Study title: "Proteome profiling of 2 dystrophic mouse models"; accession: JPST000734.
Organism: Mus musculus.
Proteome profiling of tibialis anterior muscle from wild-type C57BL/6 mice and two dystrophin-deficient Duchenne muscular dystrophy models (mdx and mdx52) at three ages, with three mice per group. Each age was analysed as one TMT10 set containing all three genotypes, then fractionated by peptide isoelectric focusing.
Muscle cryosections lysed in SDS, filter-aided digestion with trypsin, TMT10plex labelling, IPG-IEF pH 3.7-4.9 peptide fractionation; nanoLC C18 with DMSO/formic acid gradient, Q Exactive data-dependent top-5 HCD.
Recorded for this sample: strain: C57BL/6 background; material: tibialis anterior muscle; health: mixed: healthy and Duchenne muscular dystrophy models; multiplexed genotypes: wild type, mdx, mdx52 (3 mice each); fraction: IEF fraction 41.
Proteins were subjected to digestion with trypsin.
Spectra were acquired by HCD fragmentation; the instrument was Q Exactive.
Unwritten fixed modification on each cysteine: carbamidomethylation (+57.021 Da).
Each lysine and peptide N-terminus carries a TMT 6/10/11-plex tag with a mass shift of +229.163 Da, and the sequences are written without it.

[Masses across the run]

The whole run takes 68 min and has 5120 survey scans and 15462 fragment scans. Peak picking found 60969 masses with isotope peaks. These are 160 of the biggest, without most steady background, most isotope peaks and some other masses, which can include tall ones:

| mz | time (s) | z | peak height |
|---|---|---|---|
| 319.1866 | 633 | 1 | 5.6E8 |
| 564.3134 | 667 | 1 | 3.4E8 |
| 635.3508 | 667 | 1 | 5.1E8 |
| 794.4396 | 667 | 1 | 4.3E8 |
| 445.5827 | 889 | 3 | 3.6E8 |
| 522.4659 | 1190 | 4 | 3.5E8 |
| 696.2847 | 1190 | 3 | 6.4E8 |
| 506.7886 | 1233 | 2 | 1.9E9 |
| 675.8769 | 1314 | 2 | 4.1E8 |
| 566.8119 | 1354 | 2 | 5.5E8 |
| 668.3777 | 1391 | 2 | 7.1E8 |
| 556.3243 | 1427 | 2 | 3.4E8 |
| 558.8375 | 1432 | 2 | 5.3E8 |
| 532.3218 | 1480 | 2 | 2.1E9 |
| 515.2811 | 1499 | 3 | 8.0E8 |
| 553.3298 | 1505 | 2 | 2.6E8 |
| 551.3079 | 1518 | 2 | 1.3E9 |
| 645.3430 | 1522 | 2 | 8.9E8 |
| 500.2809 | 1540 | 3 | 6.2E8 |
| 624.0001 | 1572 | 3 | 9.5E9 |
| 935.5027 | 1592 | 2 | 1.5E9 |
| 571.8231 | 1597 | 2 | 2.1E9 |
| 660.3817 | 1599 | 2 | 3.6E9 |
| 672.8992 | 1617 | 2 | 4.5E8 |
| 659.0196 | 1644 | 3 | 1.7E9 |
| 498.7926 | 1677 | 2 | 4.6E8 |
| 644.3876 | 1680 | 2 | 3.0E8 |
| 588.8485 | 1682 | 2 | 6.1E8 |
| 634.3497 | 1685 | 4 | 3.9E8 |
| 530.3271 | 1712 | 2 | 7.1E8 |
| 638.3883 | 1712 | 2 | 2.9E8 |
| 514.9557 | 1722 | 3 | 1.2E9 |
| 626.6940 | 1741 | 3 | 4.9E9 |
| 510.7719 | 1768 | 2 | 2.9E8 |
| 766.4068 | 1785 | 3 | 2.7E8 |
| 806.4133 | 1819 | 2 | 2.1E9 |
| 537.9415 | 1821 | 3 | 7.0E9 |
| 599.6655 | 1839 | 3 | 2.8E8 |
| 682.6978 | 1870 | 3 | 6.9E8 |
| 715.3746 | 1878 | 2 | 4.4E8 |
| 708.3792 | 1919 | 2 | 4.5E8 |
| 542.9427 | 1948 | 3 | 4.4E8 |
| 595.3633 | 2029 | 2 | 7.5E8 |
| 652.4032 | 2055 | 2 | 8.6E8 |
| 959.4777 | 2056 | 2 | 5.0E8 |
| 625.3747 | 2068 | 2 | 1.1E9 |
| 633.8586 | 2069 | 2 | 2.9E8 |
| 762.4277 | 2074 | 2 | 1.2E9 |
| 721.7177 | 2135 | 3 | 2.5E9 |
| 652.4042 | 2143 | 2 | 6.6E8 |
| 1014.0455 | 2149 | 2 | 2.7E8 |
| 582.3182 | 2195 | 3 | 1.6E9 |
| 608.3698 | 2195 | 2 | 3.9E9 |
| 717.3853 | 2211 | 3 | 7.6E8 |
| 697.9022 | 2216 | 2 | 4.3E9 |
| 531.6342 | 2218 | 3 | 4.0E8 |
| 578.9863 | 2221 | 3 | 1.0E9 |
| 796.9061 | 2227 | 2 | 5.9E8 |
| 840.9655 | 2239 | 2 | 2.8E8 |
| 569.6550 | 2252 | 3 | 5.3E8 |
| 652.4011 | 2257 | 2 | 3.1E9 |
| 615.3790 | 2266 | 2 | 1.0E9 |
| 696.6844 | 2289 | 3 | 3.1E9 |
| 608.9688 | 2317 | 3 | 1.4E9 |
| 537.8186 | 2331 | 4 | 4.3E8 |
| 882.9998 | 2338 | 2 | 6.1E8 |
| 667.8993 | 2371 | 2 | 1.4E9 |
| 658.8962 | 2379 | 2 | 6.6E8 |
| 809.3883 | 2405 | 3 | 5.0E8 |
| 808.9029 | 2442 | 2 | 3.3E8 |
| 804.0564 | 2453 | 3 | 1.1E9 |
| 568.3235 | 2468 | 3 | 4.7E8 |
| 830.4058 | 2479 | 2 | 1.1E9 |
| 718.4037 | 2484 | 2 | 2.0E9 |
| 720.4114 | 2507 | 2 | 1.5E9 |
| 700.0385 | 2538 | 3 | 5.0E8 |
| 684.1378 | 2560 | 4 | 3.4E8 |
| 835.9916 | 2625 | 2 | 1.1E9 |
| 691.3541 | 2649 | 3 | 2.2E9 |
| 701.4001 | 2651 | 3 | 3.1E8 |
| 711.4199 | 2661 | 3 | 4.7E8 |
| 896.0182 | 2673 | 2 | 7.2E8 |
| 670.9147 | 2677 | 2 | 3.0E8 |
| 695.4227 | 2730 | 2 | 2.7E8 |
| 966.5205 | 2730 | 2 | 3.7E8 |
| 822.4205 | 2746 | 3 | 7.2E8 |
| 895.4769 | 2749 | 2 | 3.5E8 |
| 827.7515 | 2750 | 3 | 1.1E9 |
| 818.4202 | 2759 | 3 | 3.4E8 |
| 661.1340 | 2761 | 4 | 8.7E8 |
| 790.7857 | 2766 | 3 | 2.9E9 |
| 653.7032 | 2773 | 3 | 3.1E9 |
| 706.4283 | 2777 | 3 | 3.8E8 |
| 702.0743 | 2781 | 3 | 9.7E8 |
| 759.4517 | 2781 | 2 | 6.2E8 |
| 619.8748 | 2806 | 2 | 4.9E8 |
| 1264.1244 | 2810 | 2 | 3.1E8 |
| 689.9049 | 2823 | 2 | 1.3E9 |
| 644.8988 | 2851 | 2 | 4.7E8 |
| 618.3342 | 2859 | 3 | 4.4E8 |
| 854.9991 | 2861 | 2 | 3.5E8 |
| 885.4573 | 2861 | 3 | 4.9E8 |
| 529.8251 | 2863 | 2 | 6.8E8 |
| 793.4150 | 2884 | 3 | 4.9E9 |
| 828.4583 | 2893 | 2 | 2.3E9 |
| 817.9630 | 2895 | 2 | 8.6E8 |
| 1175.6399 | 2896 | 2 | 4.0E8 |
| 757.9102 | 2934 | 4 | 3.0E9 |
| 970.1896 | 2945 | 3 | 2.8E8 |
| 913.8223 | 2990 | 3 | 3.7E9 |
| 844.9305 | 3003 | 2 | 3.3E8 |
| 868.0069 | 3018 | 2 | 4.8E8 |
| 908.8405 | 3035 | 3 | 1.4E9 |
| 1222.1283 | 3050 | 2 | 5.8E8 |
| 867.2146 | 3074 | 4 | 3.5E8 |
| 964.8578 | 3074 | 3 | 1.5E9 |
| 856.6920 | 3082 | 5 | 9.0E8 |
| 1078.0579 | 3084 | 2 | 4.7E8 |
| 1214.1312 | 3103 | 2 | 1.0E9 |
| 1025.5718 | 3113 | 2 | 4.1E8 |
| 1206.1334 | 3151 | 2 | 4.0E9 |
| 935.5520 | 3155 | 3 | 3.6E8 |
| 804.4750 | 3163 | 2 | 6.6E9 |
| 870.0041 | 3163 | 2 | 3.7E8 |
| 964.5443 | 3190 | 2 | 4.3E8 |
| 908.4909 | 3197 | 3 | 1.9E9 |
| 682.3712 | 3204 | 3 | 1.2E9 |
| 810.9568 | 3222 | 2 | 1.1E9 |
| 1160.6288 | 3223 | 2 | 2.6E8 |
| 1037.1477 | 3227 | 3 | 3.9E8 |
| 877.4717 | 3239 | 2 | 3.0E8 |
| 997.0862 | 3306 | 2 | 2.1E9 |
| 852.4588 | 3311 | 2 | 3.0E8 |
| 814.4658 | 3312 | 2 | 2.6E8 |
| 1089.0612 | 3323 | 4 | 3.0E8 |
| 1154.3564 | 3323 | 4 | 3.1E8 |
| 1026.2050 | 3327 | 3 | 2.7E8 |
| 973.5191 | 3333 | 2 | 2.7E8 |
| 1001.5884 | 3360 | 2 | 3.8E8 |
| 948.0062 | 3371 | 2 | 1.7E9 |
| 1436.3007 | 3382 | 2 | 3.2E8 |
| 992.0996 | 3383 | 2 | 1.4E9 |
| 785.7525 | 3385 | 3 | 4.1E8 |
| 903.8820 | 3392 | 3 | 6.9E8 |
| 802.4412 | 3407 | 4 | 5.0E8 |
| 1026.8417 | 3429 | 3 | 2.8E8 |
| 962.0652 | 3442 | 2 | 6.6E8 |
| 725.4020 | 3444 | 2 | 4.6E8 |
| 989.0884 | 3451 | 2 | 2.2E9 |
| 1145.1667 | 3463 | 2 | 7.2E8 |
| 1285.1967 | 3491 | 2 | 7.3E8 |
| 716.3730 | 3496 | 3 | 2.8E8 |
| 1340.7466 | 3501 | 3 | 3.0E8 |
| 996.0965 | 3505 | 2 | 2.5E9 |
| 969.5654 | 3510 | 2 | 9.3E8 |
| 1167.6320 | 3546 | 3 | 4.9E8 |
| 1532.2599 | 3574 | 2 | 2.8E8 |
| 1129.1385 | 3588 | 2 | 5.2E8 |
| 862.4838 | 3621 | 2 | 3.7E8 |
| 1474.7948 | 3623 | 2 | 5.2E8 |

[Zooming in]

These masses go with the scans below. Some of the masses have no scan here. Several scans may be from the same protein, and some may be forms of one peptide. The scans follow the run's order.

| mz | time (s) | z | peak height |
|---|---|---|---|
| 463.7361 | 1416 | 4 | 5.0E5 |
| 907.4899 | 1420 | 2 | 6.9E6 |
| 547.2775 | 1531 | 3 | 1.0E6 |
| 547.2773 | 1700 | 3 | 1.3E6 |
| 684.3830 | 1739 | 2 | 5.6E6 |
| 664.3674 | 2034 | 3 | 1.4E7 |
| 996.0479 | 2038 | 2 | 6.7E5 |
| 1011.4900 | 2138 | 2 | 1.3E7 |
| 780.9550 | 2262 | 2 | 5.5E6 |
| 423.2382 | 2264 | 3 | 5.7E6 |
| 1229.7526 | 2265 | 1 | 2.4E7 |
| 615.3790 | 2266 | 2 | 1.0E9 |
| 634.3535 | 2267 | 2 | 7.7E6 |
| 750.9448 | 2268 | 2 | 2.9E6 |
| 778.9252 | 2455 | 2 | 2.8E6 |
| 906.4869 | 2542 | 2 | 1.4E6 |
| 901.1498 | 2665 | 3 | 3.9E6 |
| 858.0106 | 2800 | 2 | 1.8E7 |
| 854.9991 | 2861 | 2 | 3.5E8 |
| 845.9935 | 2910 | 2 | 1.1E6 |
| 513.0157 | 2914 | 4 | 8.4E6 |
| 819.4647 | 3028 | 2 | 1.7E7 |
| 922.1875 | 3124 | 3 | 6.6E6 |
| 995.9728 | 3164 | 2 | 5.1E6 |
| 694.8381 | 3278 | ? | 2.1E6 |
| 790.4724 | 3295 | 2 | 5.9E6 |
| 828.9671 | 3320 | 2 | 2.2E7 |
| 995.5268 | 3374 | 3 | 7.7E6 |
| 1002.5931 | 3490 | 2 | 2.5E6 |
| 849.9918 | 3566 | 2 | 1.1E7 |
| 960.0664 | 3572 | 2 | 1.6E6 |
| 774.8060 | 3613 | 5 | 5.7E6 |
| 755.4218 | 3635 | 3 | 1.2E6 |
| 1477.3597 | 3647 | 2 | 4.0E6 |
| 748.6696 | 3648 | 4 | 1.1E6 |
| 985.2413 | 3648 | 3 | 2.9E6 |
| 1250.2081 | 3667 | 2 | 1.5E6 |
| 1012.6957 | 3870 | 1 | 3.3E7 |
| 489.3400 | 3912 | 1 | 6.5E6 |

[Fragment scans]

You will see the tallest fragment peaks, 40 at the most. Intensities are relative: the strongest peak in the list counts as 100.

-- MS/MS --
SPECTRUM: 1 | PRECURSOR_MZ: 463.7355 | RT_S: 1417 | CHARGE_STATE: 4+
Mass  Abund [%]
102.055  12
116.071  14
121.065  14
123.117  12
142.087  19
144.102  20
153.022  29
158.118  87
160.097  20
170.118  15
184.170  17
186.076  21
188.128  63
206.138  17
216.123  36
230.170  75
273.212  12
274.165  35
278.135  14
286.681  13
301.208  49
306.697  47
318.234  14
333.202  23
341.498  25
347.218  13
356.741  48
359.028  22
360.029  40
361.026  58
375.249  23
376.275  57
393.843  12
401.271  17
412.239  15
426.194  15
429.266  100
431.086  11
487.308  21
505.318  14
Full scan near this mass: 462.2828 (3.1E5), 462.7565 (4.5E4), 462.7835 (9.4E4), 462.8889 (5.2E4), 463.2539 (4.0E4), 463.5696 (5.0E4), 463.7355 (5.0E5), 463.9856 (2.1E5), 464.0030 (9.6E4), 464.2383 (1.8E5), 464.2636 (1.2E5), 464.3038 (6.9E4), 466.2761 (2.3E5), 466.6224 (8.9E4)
Potential peptides:
- AQPSQAAEEPAEK with a calcium ion in place of two protons (+37.947 Da); the site is not settled, toss-up, 40%
- something unlisted, toss-up, 60%
Peak assignments: 102.055 E immonium, 230.170 tag ion, 273.212 a1, 301.208 b1, 376.275 y1, 401.271 a2, 412.239 b2-NH3, 429.266 b2, 487.308 y2-H2O, 505.318 y2

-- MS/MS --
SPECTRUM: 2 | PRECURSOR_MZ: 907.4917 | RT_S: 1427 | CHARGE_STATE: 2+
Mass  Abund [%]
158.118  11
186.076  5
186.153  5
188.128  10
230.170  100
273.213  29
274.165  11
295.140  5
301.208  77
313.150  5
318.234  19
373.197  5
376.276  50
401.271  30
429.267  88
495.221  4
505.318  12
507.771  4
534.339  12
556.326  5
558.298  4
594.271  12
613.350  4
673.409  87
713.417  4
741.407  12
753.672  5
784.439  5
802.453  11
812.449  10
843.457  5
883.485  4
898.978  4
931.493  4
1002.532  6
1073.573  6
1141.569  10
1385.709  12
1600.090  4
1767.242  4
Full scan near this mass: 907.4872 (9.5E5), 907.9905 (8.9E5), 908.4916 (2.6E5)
Potential peptides:
- AQPSQAAEEPAEK, near certain, 99%
Peak assignments: 230.170 tag ion, 273.213 a1, 295.140 internal QPS-H2O, 301.208 b1, 313.150 internal QPS, 376.276 y1, 401.271 a2, 429.267 b2, 505.318 y2, 613.350 b4, 673.409 y4, 713.417 a5, 741.407 b5, 784.439 y5-H2O, 802.453 y5, 812.449 b6, 883.485 b7, 898.978 p-NH3 2+, 931.493 y6, 1002.532 y7, 1073.573 y8, 1141.569 b9, 1385.709 y11

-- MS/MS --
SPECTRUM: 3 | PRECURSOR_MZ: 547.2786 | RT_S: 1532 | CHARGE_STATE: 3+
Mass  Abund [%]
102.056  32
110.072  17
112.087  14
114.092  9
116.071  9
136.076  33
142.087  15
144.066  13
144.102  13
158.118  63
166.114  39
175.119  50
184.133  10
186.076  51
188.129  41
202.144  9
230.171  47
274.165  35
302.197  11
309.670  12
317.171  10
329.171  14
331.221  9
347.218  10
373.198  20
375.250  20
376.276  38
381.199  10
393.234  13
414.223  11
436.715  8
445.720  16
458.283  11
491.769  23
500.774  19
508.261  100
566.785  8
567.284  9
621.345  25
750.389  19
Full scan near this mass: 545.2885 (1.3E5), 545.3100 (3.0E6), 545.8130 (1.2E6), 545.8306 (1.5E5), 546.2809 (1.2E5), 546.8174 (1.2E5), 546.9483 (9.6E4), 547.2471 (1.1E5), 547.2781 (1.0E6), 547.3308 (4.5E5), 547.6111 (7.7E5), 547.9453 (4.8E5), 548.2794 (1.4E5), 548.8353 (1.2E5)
Potential peptides:
- YDIEEE(+14.02)GTERR, likely, 70%
- YDIEE(+14.02)EGTERR, long shot, 10%
- YDIEEEGTE(+14.02)RR, long shot, 10%
Peak assignments, assuming the first: 102.056 E immonium, 112.087 R-NH3 immonium, 136.076 Y immonium, 166.114 y2 2+, 175.119 y1, 230.171 tag ion, 309.670 y5 2+, 331.221 y2, 381.199 y6 2+, 393.234 b1, 436.715 y7-H2O 2+, 445.720 y7 2+, 508.261 b2, 566.785 y9 2+, 567.284 y9 2+ isotope, 621.345 b3, 750.389 b4

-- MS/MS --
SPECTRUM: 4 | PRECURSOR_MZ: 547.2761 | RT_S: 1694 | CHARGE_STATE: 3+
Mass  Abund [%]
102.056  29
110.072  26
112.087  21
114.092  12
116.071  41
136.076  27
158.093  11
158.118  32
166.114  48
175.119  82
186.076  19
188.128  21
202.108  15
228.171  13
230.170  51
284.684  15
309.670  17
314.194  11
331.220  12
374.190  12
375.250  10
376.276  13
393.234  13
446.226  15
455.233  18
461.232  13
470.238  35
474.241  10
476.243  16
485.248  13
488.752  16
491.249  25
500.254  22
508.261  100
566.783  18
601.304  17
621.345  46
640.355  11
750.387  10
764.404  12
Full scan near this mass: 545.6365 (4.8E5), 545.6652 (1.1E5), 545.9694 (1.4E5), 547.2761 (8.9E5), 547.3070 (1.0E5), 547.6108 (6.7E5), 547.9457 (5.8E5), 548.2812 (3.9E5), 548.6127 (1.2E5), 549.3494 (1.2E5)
Potential peptides:
- YDIEE(+14.02)EGTERR, toss-up, 50%
- YDIE(+14.02)EEGTERR, long shot, 35%
- YDIEEE(+14.02)GTERR, long shot, 5%
Peak assignments, assuming the first: 102.056 E immonium, 112.087 R-NH3 immonium, 136.076 Y immonium, 158.093 y1-NH3, 166.114 y2 2+, 175.119 y1, 230.170 tag ion, 309.670 y5 2+, 314.194 y2-NH3, 331.220 y2, 374.190 y6 2+, 393.234 b1, 508.261 b2, 566.783 y9 2+, 601.304 y5-NH3, 621.345 b3, 750.387 b4

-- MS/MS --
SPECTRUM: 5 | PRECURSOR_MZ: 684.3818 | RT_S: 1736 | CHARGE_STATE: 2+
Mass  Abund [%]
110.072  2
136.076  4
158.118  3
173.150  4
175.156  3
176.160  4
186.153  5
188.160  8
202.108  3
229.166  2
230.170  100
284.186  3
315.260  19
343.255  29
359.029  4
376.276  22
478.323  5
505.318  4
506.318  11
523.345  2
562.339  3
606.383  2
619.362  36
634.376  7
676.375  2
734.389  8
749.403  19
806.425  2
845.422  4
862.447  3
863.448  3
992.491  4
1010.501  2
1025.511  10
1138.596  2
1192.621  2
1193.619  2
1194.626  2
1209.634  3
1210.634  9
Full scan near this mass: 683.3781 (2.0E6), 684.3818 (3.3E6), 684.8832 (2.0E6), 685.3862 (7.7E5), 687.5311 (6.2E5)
Potential peptides:
- LYQDGGEK, near certain, 99%
Peak assignments: 136.076 Y immonium, 230.170 tag ion, 315.260 a1, 343.255 b1, 376.276 y1, 478.323 a2, 505.318 y2, 506.318 b2, 562.339 y3, 606.383 a3, 619.362 y4, 634.376 b3, 734.389 y5, 749.403 b4, 806.425 b5, 862.447 y6, 863.448 b6, 992.491 b7, 1025.511 y7

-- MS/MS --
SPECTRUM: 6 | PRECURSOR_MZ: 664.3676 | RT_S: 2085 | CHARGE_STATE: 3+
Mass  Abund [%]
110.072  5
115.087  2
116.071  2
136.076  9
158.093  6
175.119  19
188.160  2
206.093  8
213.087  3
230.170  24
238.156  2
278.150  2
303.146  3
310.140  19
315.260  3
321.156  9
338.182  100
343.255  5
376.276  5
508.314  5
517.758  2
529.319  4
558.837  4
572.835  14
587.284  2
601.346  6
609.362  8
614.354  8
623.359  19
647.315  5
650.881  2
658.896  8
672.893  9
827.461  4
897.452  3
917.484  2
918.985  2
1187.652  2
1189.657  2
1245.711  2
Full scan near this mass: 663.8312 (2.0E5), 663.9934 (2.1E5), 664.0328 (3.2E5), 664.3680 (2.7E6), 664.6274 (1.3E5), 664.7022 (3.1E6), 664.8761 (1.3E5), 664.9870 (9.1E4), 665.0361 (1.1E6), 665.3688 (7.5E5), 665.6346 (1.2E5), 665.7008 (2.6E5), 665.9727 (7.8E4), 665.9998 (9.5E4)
Potential peptides:
- LGEKEETVPPDYR, near certain, 99%
Peak assignments: 136.076 Y immonium, 158.093 y1-NH3, 175.119 y1, 213.087 internal PD, 230.170 tag ion, 310.140 internal PPD, 315.260 a1, 321.156 y2-NH3, 338.182 y2, 343.255 b1, 508.314 b5 2+, 529.319 b3, 572.835 b6 2+, 614.354 b7-H2O 2+, 623.359 b7 2+, 647.315 y5, 672.893 b8 2+, 827.461 b11 2+, 1245.711 b7

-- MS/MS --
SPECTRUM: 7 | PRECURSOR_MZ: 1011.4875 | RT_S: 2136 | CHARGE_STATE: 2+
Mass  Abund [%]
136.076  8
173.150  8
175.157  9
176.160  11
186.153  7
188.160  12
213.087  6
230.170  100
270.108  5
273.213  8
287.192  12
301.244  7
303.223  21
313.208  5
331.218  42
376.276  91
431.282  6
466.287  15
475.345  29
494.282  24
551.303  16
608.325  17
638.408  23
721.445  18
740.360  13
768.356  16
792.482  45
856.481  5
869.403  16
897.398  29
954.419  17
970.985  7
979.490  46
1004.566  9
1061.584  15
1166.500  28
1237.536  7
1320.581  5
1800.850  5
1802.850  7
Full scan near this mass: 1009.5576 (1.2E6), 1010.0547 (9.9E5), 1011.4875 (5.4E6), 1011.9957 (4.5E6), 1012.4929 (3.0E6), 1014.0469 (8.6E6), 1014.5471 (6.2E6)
Potential peptides:
- TYGGCEGPDAM(+15.99)YVK, near certain, 99%
Peak assignments: 136.076 Y immonium, 213.087 internal PD, 230.170 tag ion, 270.108 internal GPD, 303.223 a1, 331.218 b1, 376.276 y1, 466.287 a2, 475.345 y2, 494.282 b2, 551.303 b3, 608.325 b4, 638.408 y3, 721.445 y4-CH4SO, 740.360 a5, 768.356 b5, 792.482 y5-CH4SO, 856.481 y5, 869.403 a6, 897.398 b6, 954.419 b7, 979.490 p-CH4SO 2+, 1004.566 y7-CH4SO, 1061.584 y8-CH4SO, 1166.500 b9, 1237.536 b10, 1320.581 b11-CH4SO

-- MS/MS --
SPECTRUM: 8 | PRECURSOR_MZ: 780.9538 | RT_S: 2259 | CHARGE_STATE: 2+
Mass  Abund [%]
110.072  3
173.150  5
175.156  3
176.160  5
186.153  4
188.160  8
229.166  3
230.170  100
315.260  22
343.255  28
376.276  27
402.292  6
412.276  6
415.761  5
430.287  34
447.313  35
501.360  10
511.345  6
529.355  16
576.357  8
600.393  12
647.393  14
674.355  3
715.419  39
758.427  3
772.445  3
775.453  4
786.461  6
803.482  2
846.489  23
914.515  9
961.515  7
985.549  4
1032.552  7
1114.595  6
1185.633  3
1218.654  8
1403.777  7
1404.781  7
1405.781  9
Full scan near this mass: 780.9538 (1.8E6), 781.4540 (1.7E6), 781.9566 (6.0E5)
Potential peptides:
- LSVADAQAEAK, near certain, 99%
Peak assignments: 230.170 tag ion, 315.260 a1, 343.255 b1, 376.276 y1, 402.292 a2, 412.276 b2-H2O, 430.287 b2, 447.313 y2, 501.360 a3, 511.345 b3-H2O, 529.355 b3, 576.357 y3, 600.393 b4, 647.393 y4, 715.419 b5, 758.427 y5-NH3, 772.445 p-NH3 2+, 775.453 y5, 786.461 b6, 846.489 y6, 914.515 b7, 961.515 y7, 985.549 b8, 1032.552 y8, 1114.595 b9, 1185.633 b10, 1218.654 y10

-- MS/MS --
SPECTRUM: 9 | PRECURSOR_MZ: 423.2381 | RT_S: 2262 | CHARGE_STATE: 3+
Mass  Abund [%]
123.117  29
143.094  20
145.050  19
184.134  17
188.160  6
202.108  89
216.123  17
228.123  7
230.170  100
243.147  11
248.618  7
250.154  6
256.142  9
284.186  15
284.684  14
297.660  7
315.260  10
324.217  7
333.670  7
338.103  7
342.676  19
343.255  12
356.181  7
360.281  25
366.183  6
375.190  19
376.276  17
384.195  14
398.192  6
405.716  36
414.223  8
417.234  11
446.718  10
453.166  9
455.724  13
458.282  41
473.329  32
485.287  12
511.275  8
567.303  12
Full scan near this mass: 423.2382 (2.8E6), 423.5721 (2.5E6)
Potential peptides:
- LDVAEPK and a calcium ion in place of two protons (+37.947 Da), position not fixed by the fragments, very likely, 90%
Peak assignments: 230.170 tag ion, 315.260 a1, 338.103 internal VAE(+37.95), 343.255 b1, 356.181 y4 2+, 376.276 y1, 405.716 y5 2+, 417.234 p-H2O 3+, 458.282 b2, 473.329 y2

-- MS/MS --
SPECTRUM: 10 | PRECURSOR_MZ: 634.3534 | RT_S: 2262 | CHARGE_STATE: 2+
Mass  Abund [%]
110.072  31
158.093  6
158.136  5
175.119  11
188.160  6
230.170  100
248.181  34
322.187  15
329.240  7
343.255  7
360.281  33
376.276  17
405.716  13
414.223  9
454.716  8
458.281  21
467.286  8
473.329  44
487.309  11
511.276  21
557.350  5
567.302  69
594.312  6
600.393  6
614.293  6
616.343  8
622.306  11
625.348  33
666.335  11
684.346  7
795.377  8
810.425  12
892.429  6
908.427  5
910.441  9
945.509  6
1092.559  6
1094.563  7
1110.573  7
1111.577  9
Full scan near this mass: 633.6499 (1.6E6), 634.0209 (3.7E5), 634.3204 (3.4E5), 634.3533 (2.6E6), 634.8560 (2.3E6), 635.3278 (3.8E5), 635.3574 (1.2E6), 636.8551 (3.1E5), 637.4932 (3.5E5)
The same neutral mass as scan 9, at another charge and at about the same time. The peaks in common include scan 9's b1, b2, y1, y2 and y5 2+.
Potential peptides:
- LDVAEPK and a calcium ion in place of two protons (+37.947 Da), position not fixed by the fragments, very likely, 90%
Peak assignments: 230.170 tag ion, 343.255 b1, 376.276 y1, 405.716 y5 2+, 454.716 y6-NH3 2+, 458.281 b2, 473.329 y2, 557.350 b3, 622.306 y3-H2O, 625.348 p-H2O 2+, 795.377 b5, 810.425 y5, 892.429 b6, 908.427 y6-NH3

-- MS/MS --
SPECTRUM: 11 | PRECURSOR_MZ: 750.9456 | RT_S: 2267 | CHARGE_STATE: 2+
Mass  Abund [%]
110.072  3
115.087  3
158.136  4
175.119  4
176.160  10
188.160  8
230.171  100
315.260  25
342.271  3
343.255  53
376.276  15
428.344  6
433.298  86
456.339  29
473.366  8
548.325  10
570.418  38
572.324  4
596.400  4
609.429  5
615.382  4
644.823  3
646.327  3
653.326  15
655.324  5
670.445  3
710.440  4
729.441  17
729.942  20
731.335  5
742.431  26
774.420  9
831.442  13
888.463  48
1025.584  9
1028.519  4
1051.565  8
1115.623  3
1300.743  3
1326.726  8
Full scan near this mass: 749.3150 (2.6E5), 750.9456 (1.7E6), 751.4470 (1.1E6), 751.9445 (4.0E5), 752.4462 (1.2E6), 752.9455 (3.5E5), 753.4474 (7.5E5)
Potential peptides:
- LLR(+0.98)GGPEDGK, very likely, 90%
Peak assignments: 230.171 tag ion, 315.260 a1, 343.255 b1, 376.276 y1, 428.344 a2, 433.298 y2, 456.339 b2, 548.325 y3, 596.400 b3-NH3, 670.445 b4, 710.440 b5-NH3, 742.431 p-NH3 2+, 774.420 y5, 831.442 y6, 888.463 y7, 1028.519 y8-NH3, 1051.565 b8-NH3

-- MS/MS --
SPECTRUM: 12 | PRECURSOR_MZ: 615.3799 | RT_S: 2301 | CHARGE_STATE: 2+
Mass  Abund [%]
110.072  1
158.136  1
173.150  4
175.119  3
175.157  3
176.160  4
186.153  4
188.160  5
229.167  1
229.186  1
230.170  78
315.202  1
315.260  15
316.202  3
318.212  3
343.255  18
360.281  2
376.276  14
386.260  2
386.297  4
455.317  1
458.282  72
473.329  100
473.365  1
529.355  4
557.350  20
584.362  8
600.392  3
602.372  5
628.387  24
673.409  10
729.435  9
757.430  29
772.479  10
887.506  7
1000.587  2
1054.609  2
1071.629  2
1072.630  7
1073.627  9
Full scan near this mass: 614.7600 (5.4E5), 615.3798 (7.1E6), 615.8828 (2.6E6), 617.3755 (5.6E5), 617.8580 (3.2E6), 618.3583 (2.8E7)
Relative to scan 10, the neutral mass is about 37.95 Da lighter. Recurring here: scan 10's b1, b2, b3, y1 and y2. Moved by the same mass: that scan's b5 to 757.430, y5 to 772.479.
Potential peptides:
- LDVAEPK, near certain, 99%
Peak assignments: 230.170 tag ion, 315.260 a1, 343.255 b1, 376.276 y1, 455.317 y2-H2O, 458.282 b2, 473.329 y2, 529.355 a3, 557.350 b3, 584.362 y3-H2O, 600.392 a4, 602.372 y3, 628.387 b4, 673.409 y4, 729.435 a5, 757.430 b5, 772.479 y5, 887.506 y6

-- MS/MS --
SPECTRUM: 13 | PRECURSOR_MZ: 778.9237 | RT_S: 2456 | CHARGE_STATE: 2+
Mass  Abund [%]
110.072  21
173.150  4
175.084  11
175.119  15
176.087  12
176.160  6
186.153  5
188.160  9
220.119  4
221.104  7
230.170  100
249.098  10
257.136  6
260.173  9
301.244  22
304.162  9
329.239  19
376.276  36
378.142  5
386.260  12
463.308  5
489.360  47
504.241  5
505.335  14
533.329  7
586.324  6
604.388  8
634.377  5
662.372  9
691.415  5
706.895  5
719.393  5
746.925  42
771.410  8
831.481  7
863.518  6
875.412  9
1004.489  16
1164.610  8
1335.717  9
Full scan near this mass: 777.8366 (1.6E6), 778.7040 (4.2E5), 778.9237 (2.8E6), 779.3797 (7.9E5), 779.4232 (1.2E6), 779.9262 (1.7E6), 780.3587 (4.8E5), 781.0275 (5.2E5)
Potential peptides:
- VGFEGM(+15.99)SDLK, near certain, 99%
Peak assignments: 230.170 tag ion, 301.244 a1, 329.239 b1, 376.276 y1, 386.260 b2, 489.360 y2, 505.335 a3, 533.329 b3, 604.388 y3, 634.377 a4, 662.372 b4, 691.415 y4, 719.393 b5, 746.925 p-CH4SO 2+, 831.481 y6-CH4SO, 1004.489 b8-CH4SO, 1164.610 y9-CH4SO

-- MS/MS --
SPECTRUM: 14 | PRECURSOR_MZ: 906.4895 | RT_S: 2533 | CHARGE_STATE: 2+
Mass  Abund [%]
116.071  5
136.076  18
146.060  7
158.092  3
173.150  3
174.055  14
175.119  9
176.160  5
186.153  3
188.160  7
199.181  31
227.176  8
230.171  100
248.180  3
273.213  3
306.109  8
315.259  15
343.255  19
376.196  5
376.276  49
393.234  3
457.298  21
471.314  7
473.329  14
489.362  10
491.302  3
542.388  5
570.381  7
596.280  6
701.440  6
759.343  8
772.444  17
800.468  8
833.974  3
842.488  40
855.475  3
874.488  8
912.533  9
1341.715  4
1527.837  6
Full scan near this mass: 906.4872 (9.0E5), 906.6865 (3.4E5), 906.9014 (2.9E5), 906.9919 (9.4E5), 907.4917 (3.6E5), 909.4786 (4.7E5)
Potential peptides:
- INLSDM(+15.99)QM(+15.99)EIK, likely, 75%
- something unlisted, long shot, 25%
Peak assignments: 230.171 tag ion, 315.259 a1, 343.255 b1, 376.276 y1, 457.298 b2, 489.362 y2, 542.388 a3, 570.381 b3, 701.440 y4-CH4SO, 772.444 b5, 855.475 b6-CH4SO, 874.488 p-CH4SO 2+

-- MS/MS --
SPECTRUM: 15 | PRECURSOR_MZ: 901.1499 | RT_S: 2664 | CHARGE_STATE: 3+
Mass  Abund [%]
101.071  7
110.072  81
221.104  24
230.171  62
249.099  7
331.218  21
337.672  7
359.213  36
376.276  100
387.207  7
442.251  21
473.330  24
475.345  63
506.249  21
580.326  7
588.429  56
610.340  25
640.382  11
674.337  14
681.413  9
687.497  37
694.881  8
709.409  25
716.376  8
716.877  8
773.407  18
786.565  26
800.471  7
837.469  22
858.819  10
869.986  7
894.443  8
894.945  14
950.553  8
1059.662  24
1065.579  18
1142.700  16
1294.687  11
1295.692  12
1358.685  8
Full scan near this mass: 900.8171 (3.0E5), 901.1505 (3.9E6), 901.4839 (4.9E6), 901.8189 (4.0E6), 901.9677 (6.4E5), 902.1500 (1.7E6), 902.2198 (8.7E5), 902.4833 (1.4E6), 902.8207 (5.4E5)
Potential peptides:
- EM(+15.99)PAVQLDTQHM(+15.99)GTDVVIVK, near certain, 99%
Peak assignments: 101.071 Q immonium, 110.072 H immonium, 230.171 tag ion, 331.218 a1, 359.213 b1, 376.276 y1, 442.251 b2-CH4SO, 475.345 y2, 506.249 b2, 588.429 y3, 610.340 b4-CH4SO, 674.337 b4, 687.497 y4, 709.409 b5-CH4SO, 773.407 b5, 786.565 y5, 837.469 b6-CH4SO, 950.553 b7-CH4SO, 1059.662 y8, 1065.579 b8-CH4SO, 1142.700 y9-CH4SO, 1294.687 b10-CH4SO, 1295.692 b10-CH4SO isotope, 1358.685 b10

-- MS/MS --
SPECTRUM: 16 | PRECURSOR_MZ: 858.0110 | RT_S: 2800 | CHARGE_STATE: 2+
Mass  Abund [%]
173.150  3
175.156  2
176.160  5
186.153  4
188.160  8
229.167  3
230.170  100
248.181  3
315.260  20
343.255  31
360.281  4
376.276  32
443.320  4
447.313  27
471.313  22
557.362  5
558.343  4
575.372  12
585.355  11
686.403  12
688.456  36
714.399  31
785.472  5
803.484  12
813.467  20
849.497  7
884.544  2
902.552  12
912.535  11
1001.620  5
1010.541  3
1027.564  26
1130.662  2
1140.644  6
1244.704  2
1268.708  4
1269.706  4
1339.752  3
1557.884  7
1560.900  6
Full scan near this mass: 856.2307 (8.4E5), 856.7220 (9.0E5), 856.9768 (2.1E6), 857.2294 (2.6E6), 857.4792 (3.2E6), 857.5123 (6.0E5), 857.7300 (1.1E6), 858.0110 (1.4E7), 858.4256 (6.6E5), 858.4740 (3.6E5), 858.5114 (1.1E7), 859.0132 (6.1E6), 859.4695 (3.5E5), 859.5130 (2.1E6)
Potential peptides:
- LQNEVVDLQAK, near certain, 99%
Peak assignments: 230.170 tag ion, 315.260 a1, 343.255 b1, 376.276 y1, 443.320 a2, 447.313 y2, 471.313 b2, 557.362 a3, 558.343 y3-NH3, 575.372 y3, 585.355 b3, 686.403 a4, 688.456 y4, 714.399 b4, 785.472 y5-H2O, 803.484 y5, 813.467 b5, 849.497 p-NH3 2+, 884.544 y6-H2O, 902.552 y6, 912.535 b6, 1001.620 y7, 1010.541 b7-NH3, 1027.564 b7, 1130.662 y8, 1140.644 b8, 1244.704 y9, 1268.708 b9, 1269.706 b9 isotope, 1339.752 b10

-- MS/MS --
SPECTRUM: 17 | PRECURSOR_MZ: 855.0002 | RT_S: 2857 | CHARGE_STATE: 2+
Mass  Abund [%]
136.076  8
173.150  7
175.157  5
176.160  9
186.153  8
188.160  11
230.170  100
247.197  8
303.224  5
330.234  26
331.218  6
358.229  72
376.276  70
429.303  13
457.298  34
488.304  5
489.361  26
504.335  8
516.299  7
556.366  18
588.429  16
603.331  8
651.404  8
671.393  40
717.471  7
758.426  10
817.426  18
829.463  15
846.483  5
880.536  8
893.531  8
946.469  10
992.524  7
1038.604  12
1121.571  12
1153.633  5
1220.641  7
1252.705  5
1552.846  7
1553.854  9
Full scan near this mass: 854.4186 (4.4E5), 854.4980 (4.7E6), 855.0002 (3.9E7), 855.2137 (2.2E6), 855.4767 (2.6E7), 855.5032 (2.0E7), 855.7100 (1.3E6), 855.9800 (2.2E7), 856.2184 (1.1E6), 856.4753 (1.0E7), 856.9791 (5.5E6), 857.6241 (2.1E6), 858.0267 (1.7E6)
Potential peptides:
- QVVDSAYEVIK, near certain, 99%
Peak assignments: 136.076 Y immonium, 230.170 tag ion, 330.234 a1, 358.229 b1, 376.276 y1, 429.303 a2, 457.298 b2, 489.361 y2, 556.366 b3, 588.429 y3, 671.393 b4, 717.471 y4, 758.426 b5, 829.463 b6, 846.483 p-NH3 2+, 880.536 y5, 992.524 b7, 1038.604 y7, 1121.571 b8, 1153.633 y8, 1220.641 b9, 1252.705 y9

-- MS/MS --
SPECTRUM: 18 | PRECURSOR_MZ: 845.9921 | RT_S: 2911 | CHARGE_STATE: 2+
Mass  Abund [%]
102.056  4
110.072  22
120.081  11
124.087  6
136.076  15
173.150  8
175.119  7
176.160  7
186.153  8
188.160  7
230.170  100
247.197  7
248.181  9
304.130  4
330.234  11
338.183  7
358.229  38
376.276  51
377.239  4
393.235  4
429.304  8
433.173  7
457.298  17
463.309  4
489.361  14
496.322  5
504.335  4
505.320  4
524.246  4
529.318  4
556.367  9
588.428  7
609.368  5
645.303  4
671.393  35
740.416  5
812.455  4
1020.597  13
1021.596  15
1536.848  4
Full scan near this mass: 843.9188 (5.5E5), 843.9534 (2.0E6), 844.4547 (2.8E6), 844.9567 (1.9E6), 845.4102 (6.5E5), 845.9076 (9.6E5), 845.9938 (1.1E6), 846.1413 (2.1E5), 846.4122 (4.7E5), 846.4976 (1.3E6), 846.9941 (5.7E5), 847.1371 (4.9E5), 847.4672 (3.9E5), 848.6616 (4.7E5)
Against scan 17, the neutral mass is about 18.02 Da lighter. The peaks in common include scan 17's b1, b2, b3, b4, y1, y2 and y3. Shifted by that mass: scan 17's b5 to 740.416, y7 to 1020.597.
Potential peptides:
- QVVDS(-18.01)AYEVIK, likely, 70%
- QVVDSAYE(-18.01)VIK, long shot, 20%
Peak assignments, assuming the first: 102.056 E immonium, 136.076 Y immonium, 230.170 tag ion, 304.130 internal S(-18.01)AY, 330.234 a1, 358.229 b1, 376.276 y1, 429.304 a2, 433.173 internal S(-18.01)AYE, 457.298 b2, 489.361 y2, 556.367 b3, 588.428 y3, 671.393 b4, 740.416 b5, 1020.597 y7, 1021.596 y7 isotope

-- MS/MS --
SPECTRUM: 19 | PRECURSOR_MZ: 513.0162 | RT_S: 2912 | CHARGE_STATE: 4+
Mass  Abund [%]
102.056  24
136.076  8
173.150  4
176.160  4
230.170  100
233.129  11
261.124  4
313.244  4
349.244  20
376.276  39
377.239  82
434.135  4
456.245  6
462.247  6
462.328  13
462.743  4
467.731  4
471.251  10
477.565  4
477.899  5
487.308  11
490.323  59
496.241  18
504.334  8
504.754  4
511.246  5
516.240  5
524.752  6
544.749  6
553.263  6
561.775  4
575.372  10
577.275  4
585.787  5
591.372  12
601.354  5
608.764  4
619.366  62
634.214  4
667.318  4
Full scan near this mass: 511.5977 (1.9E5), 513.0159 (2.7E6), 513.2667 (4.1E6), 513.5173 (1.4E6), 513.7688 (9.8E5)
Potential peptides:
- FLEPYNDSIQAQK and a calcium ion in place of two protons (+37.947 Da), position not fixed by the fragments, very likely, 90%
Peak assignments: 102.056 E immonium, 136.076 Y immonium, 230.170 tag ion, 233.129 internal PY-CO, 261.124 internal PY, 349.244 a1, 376.276 y1, 377.239 b1, 462.328 a2, 487.308 y2-NH3, 490.323 b2, 504.334 y2, 575.372 y3, 577.275 y8-NH3 2+, 585.787 y8 2+, 591.372 a3, 601.354 b3-H2O, 619.366 b3, 667.318 y9 2+

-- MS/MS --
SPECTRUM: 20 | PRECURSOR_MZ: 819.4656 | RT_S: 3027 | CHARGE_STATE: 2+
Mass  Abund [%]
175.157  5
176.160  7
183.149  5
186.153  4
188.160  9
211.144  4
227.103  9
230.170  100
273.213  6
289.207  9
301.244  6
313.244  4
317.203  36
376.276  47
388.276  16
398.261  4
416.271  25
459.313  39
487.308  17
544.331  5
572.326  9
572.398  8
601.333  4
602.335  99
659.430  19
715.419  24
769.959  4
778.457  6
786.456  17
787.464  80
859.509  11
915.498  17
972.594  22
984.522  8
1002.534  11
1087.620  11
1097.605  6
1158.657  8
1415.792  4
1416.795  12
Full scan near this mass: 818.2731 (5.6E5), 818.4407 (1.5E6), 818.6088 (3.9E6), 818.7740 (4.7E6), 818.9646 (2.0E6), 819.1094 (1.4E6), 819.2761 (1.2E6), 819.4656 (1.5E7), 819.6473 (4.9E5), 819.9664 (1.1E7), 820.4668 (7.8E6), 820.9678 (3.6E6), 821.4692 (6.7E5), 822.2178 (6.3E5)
Potential peptides:
- SVADLAESIM(+15.99)K, near certain, 99%
Peak assignments: 230.170 tag ion, 289.207 a1, 317.203 b1, 376.276 y1, 388.276 a2, 398.261 b2-H2O, 416.271 b2, 459.313 a3, 487.308 b3, 572.398 y3-CH4SO, 602.335 b4, 659.430 y4-CH4SO, 715.419 b5, 786.456 b6, 787.464 p-CH4SO 2+, 859.509 y6-CH4SO, 915.498 b7, 972.594 y7-CH4SO, 984.522 b8-H2O, 1002.534 b8, 1087.620 y8-CH4SO, 1097.605 b9-H2O, 1158.657 y9-CH4SO

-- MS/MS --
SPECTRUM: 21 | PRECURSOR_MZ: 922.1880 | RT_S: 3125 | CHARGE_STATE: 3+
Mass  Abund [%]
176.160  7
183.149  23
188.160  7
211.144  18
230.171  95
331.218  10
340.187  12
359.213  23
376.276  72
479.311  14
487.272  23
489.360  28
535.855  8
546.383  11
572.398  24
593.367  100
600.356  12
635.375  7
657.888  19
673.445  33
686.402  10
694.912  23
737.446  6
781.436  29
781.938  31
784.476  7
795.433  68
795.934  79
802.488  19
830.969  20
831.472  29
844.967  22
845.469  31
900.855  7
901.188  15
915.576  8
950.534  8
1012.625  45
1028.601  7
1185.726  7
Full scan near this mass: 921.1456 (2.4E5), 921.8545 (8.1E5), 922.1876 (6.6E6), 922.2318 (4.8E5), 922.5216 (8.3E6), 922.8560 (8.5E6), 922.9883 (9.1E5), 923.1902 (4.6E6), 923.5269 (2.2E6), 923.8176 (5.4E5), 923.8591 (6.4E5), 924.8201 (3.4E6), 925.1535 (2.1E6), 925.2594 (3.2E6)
Potential peptides:
- EQIKLDEGW(+31.99)VPLETM(+15.99)IK, very likely, 90%
Peak assignments: 183.149 internal PL-CO, 211.144 internal PL, 230.171 tag ion, 331.218 a1, 340.187 internal PLE, 359.213 b1, 376.276 y1, 479.311 b4 2+, 487.272 b2, 489.360 y2, 535.855 b5 2+, 572.398 y3-CH4SO, 593.367 b6 2+, 600.356 b3, 657.888 b7 2+, 673.445 y4-CH4SO, 686.402 b8 2+, 737.446 y4, 795.433 b9 2+, 795.934 b9 2+ isotope, 802.488 y5-CH4SO, 844.967 b10 2+, 845.469 b10 2+ isotope, 900.855 p-CH4SO 3+, 901.188 p-CH4SO 3+ isotope, 915.576 y6-CH4SO, 1012.625 y7-CH4SO, 1185.726 b6

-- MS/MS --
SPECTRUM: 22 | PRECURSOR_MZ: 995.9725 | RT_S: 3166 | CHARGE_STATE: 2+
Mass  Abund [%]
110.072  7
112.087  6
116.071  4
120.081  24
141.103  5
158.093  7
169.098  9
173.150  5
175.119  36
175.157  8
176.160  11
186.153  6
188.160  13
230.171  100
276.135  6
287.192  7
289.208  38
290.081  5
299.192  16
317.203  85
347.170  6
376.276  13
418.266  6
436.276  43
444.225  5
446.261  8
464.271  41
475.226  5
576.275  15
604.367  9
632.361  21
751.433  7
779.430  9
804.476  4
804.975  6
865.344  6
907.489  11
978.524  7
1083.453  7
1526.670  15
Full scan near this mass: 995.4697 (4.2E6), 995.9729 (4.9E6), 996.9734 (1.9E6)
Potential peptides:
- SFPAFQAFCETQGDR with an M+1 precursor, near certain, 99%
Peak assignments: 112.087 R-NH3 immonium, 120.081 F immonium, 141.103 internal PA-CO, 158.093 y1-NH3, 169.098 internal PA, 175.119 y1, 230.171 tag ion, 276.135 internal FQ, 289.208 a1, 290.081 internal CE, 317.203 b1, 347.170 y3, 436.276 a2, 444.225 internal PAFQ, 446.261 b2-H2O, 464.271 b2, 475.226 y4, 576.275 y5, 604.367 a4, 632.361 b4, 751.433 a5, 779.430 b5, 865.344 y7, 907.489 b6, 978.524 b7, 1083.453 y9, 1526.670 y13

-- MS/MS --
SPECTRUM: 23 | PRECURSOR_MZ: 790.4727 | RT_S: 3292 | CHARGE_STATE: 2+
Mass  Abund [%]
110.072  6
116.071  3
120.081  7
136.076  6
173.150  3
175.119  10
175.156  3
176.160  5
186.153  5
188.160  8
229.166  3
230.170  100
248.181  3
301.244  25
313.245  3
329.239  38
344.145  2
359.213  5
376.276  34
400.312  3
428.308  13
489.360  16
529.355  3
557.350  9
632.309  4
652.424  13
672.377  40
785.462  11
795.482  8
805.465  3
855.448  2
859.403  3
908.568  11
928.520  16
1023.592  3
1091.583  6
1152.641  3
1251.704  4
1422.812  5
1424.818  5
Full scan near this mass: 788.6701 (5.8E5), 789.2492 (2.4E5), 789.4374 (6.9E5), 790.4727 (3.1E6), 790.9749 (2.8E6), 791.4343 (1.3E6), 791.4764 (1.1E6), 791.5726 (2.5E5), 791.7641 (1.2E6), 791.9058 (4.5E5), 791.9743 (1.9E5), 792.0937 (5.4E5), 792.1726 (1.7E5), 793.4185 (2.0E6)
Potential peptides:
- VVEDIE(+14.02)YLK, very likely, 90%
Peak assignments: 136.076 Y immonium, 230.170 tag ion, 301.244 a1, 329.239 b1, 344.145 internal VED, 376.276 y1, 400.312 a2, 428.308 b2, 489.360 y2, 529.355 a3, 557.350 b3, 652.424 y3, 672.377 b4, 785.462 b5, 795.482 y4, 908.568 y5, 928.520 b6, 1023.592 y6, 1091.583 b7, 1152.641 y7, 1251.704 y8

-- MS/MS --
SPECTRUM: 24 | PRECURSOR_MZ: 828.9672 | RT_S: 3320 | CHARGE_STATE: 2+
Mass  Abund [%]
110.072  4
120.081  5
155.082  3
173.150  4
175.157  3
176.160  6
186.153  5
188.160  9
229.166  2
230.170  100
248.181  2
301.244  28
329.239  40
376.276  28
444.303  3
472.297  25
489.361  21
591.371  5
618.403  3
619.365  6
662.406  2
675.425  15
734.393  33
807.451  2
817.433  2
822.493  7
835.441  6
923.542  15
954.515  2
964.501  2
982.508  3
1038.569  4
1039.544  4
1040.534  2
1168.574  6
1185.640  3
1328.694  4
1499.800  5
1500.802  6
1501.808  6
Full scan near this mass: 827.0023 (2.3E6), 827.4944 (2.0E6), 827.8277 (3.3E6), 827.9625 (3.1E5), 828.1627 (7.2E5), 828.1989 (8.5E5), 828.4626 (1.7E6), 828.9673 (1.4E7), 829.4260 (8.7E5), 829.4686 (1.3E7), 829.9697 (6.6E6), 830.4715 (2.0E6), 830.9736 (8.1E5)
Potential peptides:
- VE(+14.02)FDTFGELK, very likely, 90%
Peak assignments: 120.081 F immonium, 230.170 tag ion, 301.244 a1, 329.239 b1, 376.276 y1, 444.303 a2, 472.297 b2, 489.361 y2, 591.371 a3, 618.403 y3, 619.365 b3, 675.425 y4, 734.393 b4, 807.451 a5, 817.433 b5-H2O, 822.493 y5, 835.441 b5, 923.542 y6, 954.515 a6, 964.501 b6-H2O, 982.508 b6, 1038.569 y7, 1168.574 b8, 1185.640 y8, 1328.694 y9

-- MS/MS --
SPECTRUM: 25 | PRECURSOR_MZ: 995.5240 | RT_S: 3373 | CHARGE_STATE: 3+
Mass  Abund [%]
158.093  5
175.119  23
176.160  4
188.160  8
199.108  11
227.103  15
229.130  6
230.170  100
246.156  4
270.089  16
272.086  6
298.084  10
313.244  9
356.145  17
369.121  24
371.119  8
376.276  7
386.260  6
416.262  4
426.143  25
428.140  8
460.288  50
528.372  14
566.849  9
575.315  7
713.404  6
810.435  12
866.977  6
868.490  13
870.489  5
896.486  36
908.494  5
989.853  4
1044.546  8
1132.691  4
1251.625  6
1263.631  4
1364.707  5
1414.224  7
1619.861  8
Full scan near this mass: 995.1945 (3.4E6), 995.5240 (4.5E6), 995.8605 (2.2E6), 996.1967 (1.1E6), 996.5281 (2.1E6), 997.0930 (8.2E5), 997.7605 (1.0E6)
Potential peptides:
- YLVLIAE(+14.02)SCGNRELLCGLSDRFR, long shot, 35%
- something unlisted, likely, 65%
Peak assignments: 158.093 y1-NH3, 175.119 y1, 230.170 tag ion, 575.315 y4-H2O, 810.435 b12 2+, 989.853 p-NH3 3+, 1132.691 b8, 1619.861 b12

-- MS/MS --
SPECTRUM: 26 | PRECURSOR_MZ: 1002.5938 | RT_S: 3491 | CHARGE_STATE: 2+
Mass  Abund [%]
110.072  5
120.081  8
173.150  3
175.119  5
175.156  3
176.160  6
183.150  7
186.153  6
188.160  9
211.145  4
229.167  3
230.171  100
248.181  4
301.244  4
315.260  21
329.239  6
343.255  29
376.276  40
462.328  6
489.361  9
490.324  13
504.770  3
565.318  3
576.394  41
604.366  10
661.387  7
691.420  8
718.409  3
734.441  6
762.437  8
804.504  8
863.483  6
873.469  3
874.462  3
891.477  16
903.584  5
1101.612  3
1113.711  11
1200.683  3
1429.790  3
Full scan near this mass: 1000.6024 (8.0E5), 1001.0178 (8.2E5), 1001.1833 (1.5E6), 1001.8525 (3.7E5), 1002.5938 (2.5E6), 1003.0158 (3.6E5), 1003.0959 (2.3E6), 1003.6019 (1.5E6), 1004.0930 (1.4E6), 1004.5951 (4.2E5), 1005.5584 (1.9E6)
Potential peptides:
- LFNGTEPIVLDSLK, near certain, 99%
Peak assignments: 120.081 F immonium, 183.150 internal PI-CO, 211.145 internal PI, 230.171 tag ion, 315.260 a1, 343.255 b1, 376.276 y1, 462.328 a2, 489.361 y2, 490.324 b2, 576.394 y3, 604.366 b3, 661.387 b4, 691.420 y4, 734.441 a5, 762.437 b5, 804.504 y5, 863.483 a6, 873.469 b6-H2O, 891.477 b6, 1101.612 b8, 1113.711 y8, 1200.683 b9

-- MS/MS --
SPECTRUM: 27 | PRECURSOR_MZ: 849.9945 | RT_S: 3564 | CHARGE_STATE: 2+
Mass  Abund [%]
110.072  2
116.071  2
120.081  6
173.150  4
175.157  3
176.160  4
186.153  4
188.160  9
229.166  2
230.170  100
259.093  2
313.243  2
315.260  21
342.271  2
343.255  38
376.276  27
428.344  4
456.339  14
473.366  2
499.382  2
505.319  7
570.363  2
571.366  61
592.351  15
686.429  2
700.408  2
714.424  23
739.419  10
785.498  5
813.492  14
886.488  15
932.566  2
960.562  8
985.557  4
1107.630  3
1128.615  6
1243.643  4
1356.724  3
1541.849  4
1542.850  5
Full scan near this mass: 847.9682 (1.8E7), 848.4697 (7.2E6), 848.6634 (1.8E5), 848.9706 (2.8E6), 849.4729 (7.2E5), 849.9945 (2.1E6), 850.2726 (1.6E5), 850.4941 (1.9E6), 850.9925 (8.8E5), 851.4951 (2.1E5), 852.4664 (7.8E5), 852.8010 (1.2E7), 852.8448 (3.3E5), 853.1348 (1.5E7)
Potential peptides:
- LLDE(+14.02)VFFSEK, very likely, 90%
Peak assignments: 120.081 F immonium, 230.170 tag ion, 259.093 internal DE(+14.02), 315.260 a1, 343.255 b1, 376.276 y1, 428.344 a2, 456.339 b2, 505.319 y2, 571.366 b3, 592.351 y3, 686.429 a4, 714.424 b4, 739.419 y4, 785.498 a5, 813.492 b5, 886.488 y5, 932.566 a6, 960.562 b6, 985.557 y6, 1107.630 b7, 1128.615 y7, 1243.643 y8, 1356.724 y9

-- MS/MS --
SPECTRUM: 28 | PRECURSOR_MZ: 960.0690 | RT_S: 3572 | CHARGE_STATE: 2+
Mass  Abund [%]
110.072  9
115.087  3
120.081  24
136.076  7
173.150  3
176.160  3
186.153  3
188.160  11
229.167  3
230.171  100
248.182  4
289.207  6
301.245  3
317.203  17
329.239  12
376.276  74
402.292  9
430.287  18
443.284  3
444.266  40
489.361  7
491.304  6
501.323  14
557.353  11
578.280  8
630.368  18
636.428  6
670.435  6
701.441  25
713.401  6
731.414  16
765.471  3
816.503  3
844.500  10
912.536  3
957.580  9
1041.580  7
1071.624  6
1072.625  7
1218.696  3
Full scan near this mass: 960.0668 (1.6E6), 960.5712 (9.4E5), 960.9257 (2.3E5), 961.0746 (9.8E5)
Potential peptides:
- SLAETILNFPLDK, near certain, 99%
Peak assignments: 120.081 F immonium, 230.171 tag ion, 289.207 a1, 317.203 b1, 376.276 y1, 402.292 a2, 430.287 b2, 491.304 y2, 501.323 b3, 630.368 b4, 701.441 y4, 713.401 b5-H2O, 731.414 b5, 816.503 a6, 844.500 b6, 957.580 b7, 1071.624 b8, 1072.625 b8 isotope, 1218.696 b9

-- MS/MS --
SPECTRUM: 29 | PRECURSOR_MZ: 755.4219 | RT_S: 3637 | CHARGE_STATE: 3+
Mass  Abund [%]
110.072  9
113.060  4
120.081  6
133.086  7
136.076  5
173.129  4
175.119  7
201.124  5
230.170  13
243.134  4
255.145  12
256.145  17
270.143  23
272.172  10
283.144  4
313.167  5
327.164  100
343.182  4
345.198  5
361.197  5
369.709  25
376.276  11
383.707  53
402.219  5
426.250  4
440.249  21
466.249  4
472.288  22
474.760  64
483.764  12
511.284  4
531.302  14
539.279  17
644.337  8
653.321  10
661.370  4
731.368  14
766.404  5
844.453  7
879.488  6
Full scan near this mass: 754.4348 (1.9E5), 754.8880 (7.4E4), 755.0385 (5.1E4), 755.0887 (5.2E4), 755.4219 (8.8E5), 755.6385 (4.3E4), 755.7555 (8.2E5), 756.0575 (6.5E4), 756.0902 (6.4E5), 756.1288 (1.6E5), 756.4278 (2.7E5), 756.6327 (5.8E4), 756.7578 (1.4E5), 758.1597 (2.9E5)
Potential peptides:
- DGHNLISLLEVLSGDSLPR, near certain, 99%
Peak assignments: 110.072 H immonium, 173.129 internal IS-CO, 175.119 y1, 201.124 internal IS, 230.170 tag ion, 243.134 internal LE, 255.145 y2-NH3, 270.143 b3 2+, 272.172 y2, 327.164 b4 2+, 345.198 b1, 383.707 b5 2+, 402.219 b2, 440.249 b6 2+, 472.288 y4, 474.760 b7-H2O 2+, 483.764 b7 2+, 511.284 a3, 531.302 b8-H2O 2+, 539.279 b3, 644.337 y6, 653.321 b4, 661.370 b10 2+, 731.368 y7, 766.404 b5, 844.453 y8, 879.488 b6

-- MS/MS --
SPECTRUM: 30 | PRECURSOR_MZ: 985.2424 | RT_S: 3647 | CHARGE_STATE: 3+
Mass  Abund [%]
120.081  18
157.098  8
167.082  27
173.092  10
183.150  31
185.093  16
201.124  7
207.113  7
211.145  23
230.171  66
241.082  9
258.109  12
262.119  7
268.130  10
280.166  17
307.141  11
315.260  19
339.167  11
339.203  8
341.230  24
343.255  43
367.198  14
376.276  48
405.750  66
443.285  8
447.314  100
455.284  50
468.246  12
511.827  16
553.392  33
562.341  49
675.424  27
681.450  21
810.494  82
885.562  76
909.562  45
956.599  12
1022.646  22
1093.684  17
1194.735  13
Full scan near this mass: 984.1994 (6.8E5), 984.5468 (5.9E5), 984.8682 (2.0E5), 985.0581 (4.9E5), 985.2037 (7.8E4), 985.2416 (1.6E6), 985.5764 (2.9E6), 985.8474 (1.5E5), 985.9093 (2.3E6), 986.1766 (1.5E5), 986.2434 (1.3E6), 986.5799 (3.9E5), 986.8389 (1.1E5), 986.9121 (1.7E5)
Potential peptides:
- IPLQEVLATPSLSASFNAPLLDAK, near certain, 99%
Peak assignments: 120.081 F immonium, 157.098 internal PS-CO, 167.082 internal PS-H2O, 173.092 internal AT, 183.150 internal PL-CO, 185.093 internal PS, 201.124 internal SL, 211.145 internal PL, 230.171 tag ion, 258.109 internal QE, 262.119 internal FN, 315.260 a1, 339.203 internal PLQ, 343.255 b1, 376.276 y1, 443.285 y6 2+, 447.314 y2, 468.246 internal PLQE, 553.392 b3, 562.341 y3, 675.424 y4, 681.450 b4, 810.494 b5, 885.562 y6, 909.562 b6, 956.599 y7, 1022.646 b7, 1093.684 b8, 1194.735 b9

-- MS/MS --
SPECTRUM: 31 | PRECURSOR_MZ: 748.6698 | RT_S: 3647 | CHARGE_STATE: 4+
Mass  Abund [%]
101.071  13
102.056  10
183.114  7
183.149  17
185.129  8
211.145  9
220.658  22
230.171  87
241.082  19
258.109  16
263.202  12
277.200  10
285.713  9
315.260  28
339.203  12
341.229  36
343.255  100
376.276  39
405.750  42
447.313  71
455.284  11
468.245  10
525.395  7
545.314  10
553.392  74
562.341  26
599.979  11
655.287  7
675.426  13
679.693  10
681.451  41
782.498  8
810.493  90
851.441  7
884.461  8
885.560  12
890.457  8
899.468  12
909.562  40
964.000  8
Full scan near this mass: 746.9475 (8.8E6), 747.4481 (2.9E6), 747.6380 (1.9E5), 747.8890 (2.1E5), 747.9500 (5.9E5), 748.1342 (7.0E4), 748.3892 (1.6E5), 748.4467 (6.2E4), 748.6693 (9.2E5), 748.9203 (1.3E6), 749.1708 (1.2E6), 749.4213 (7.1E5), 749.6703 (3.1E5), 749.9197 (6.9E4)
Potential peptides: unassigned

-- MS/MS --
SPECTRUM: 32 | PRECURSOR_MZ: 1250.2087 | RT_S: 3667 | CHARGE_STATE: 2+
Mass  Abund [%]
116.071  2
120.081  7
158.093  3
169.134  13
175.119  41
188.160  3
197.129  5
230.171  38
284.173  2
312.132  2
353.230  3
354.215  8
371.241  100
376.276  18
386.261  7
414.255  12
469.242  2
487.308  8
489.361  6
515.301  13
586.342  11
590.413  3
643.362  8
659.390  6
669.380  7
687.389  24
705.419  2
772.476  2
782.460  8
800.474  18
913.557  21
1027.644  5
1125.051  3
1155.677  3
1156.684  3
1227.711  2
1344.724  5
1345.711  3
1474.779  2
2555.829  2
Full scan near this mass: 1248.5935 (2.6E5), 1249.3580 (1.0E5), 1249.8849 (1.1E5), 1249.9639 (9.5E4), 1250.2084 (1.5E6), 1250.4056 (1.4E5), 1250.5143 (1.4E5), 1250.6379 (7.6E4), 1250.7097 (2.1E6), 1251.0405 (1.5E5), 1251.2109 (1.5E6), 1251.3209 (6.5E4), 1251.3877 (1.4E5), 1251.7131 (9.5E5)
Potential peptides:
- PSTATLLLEAQAATGFLVDPVR, very likely, 90%
Peak assignments: 120.081 F immonium, 158.093 y1-NH3, 169.134 internal PV-CO, 175.119 y1, 197.129 internal PV, 230.171 tag ion, 353.230 y3-H2O, 354.215 y3-NH3, 371.241 y3, 386.261 a2, 414.255 b2, 469.242 y4-NH3, 487.308 a3, 515.301 b3, 586.342 b4, 659.390 a5, 669.380 b5-H2O, 687.389 b5, 772.476 a6, 782.460 b6-H2O, 800.474 b6, 913.557 b7, 1155.677 b9, 1156.684 b9 isotope, 1344.724 y13

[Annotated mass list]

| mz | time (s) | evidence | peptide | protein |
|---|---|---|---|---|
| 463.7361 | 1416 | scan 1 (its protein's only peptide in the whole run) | AQPSQAAEEPAEK, carrying a calcium ion in place of two protons (+37.947 Da) at an undetermined site (only a guess) | Psma1, if the peptide is right (rests on one peptide) |
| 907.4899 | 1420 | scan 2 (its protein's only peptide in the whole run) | AQPSQAAEEPAEK | Psma1 (rests on one peptide) |
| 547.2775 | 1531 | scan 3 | YDIEEE(+14.02)GTERR (site uncertain) | Obscn |
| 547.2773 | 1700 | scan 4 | YDIEE(+14.02)EGTERR (site uncertain) | Obscn |
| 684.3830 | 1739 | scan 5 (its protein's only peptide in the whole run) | LYQDGGEK | Oxld1 (rests on one peptide) |
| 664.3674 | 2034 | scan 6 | LGEKEETVPPDYR | Cast |
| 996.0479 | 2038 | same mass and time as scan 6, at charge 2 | LGEKEETVPPDYR | Cast |
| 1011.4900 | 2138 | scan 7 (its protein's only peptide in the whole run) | TYGGCEGPDAM(+15.99)YVK | Eloc (rests on one peptide) |
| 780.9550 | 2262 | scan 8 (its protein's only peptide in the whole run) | LSVADAQAEAK | Gcn1 (rests on one peptide) |
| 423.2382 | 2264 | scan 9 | LDVAEPK with a calcium ion in place of two protons (+37.947 Da) (unlocalised) | Obscn |
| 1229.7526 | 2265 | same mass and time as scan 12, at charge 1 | LDVAEPK | Obscn |
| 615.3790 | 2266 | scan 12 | LDVAEPK | Obscn |
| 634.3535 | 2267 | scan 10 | LDVAEPK plus a calcium ion in place of two protons (+37.947 Da), site not determined | Obscn |
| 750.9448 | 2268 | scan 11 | LLR(+0.98)GGPEDGK | Speg |
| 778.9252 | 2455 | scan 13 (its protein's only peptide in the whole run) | VGFEGM(+15.99)SDLK | Mib1 (rests on one peptide) |
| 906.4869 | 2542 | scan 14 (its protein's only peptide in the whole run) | INLSDM(+15.99)QM(+15.99)EIK (uncertain) | Sec22a, if the peptide is right (rests on one peptide) |
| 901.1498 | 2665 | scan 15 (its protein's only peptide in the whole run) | EM(+15.99)PAVQLDTQHM(+15.99)GTDVVIVK | Spryd7 (rests on one peptide) |
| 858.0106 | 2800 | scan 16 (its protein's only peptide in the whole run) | LQNEVVDLQAK | Fyco1 (rests on one peptide) |
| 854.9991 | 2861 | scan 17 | QVVDSAYEVIK | Ldha |
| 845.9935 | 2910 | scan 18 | QVVDS(-18.01)AYEVIK (site uncertain) | Ldha |
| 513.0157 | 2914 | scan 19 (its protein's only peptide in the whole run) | FLEPYNDSIQAQK with a calcium ion in place of two protons (+37.947 Da); the site is not settled | Atp1b2 (rests on one peptide) |
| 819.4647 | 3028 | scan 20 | SVADLAESIM(+15.99)K | Ldha |
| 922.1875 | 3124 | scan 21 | EQIKLDEGW(+31.99)VPLETM(+15.99)IK | Ssb |
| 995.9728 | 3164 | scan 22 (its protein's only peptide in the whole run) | SFPAFQAFCETQGDR with an M+1 precursor | Exosc10 (rests on one peptide) |
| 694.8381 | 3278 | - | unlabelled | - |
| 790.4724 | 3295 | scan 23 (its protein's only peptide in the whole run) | VVEDIE(+14.02)YLK | Ndufa10 (rests on one peptide) |
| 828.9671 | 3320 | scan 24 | VE(+14.02)FDTFGELK | Fh |
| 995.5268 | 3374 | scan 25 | YLVLIAE(+14.02)SCGNRELLCGLSDRFR (only a guess) | Speg, if the peptide is right |
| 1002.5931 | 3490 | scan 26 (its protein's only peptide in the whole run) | LFNGTEPIVLDSLK | Kctd15 (rests on one peptide) |
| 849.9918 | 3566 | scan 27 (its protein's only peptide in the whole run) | LLDE(+14.02)VFFSEK | Psma4 (rests on one peptide) |
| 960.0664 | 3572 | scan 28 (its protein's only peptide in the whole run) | SLAETILNFPLDK | Exd2 (rests on one peptide) |
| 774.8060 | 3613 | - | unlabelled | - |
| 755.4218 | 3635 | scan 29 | DGHNLISLLEVLSGDSLPR | Plec |
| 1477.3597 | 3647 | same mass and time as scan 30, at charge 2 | IPLQEVLATPSLSASFNAPLLDAK | Dysf |
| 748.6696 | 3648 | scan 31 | unlabelled | - |
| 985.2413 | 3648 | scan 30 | IPLQEVLATPSLSASFNAPLLDAK | Dysf |
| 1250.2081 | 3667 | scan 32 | PSTATLLLEAQAATGFLVDPVR | Plec |
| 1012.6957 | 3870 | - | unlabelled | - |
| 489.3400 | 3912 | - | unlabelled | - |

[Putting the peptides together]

- Scans 3, 4, 9, 10 and 12: 2 peptides of Obscurin (Obscn, A2AAJ9). These scans cover residues 376-386 and 946-952 of its 8886 residues.
- Scans 17, 18 and 20: 2 peptides of L-lactate dehydrogenase A chain (Ldha, P06151). These scans cover residues 233-243 and 255-265 of its 332 residues.
- Scans 29 and 32: 2 peptides of Plectin (Plec, Q9QXS1). These scans cover residues 220-238 and 3526-3547 of its 4691 residues.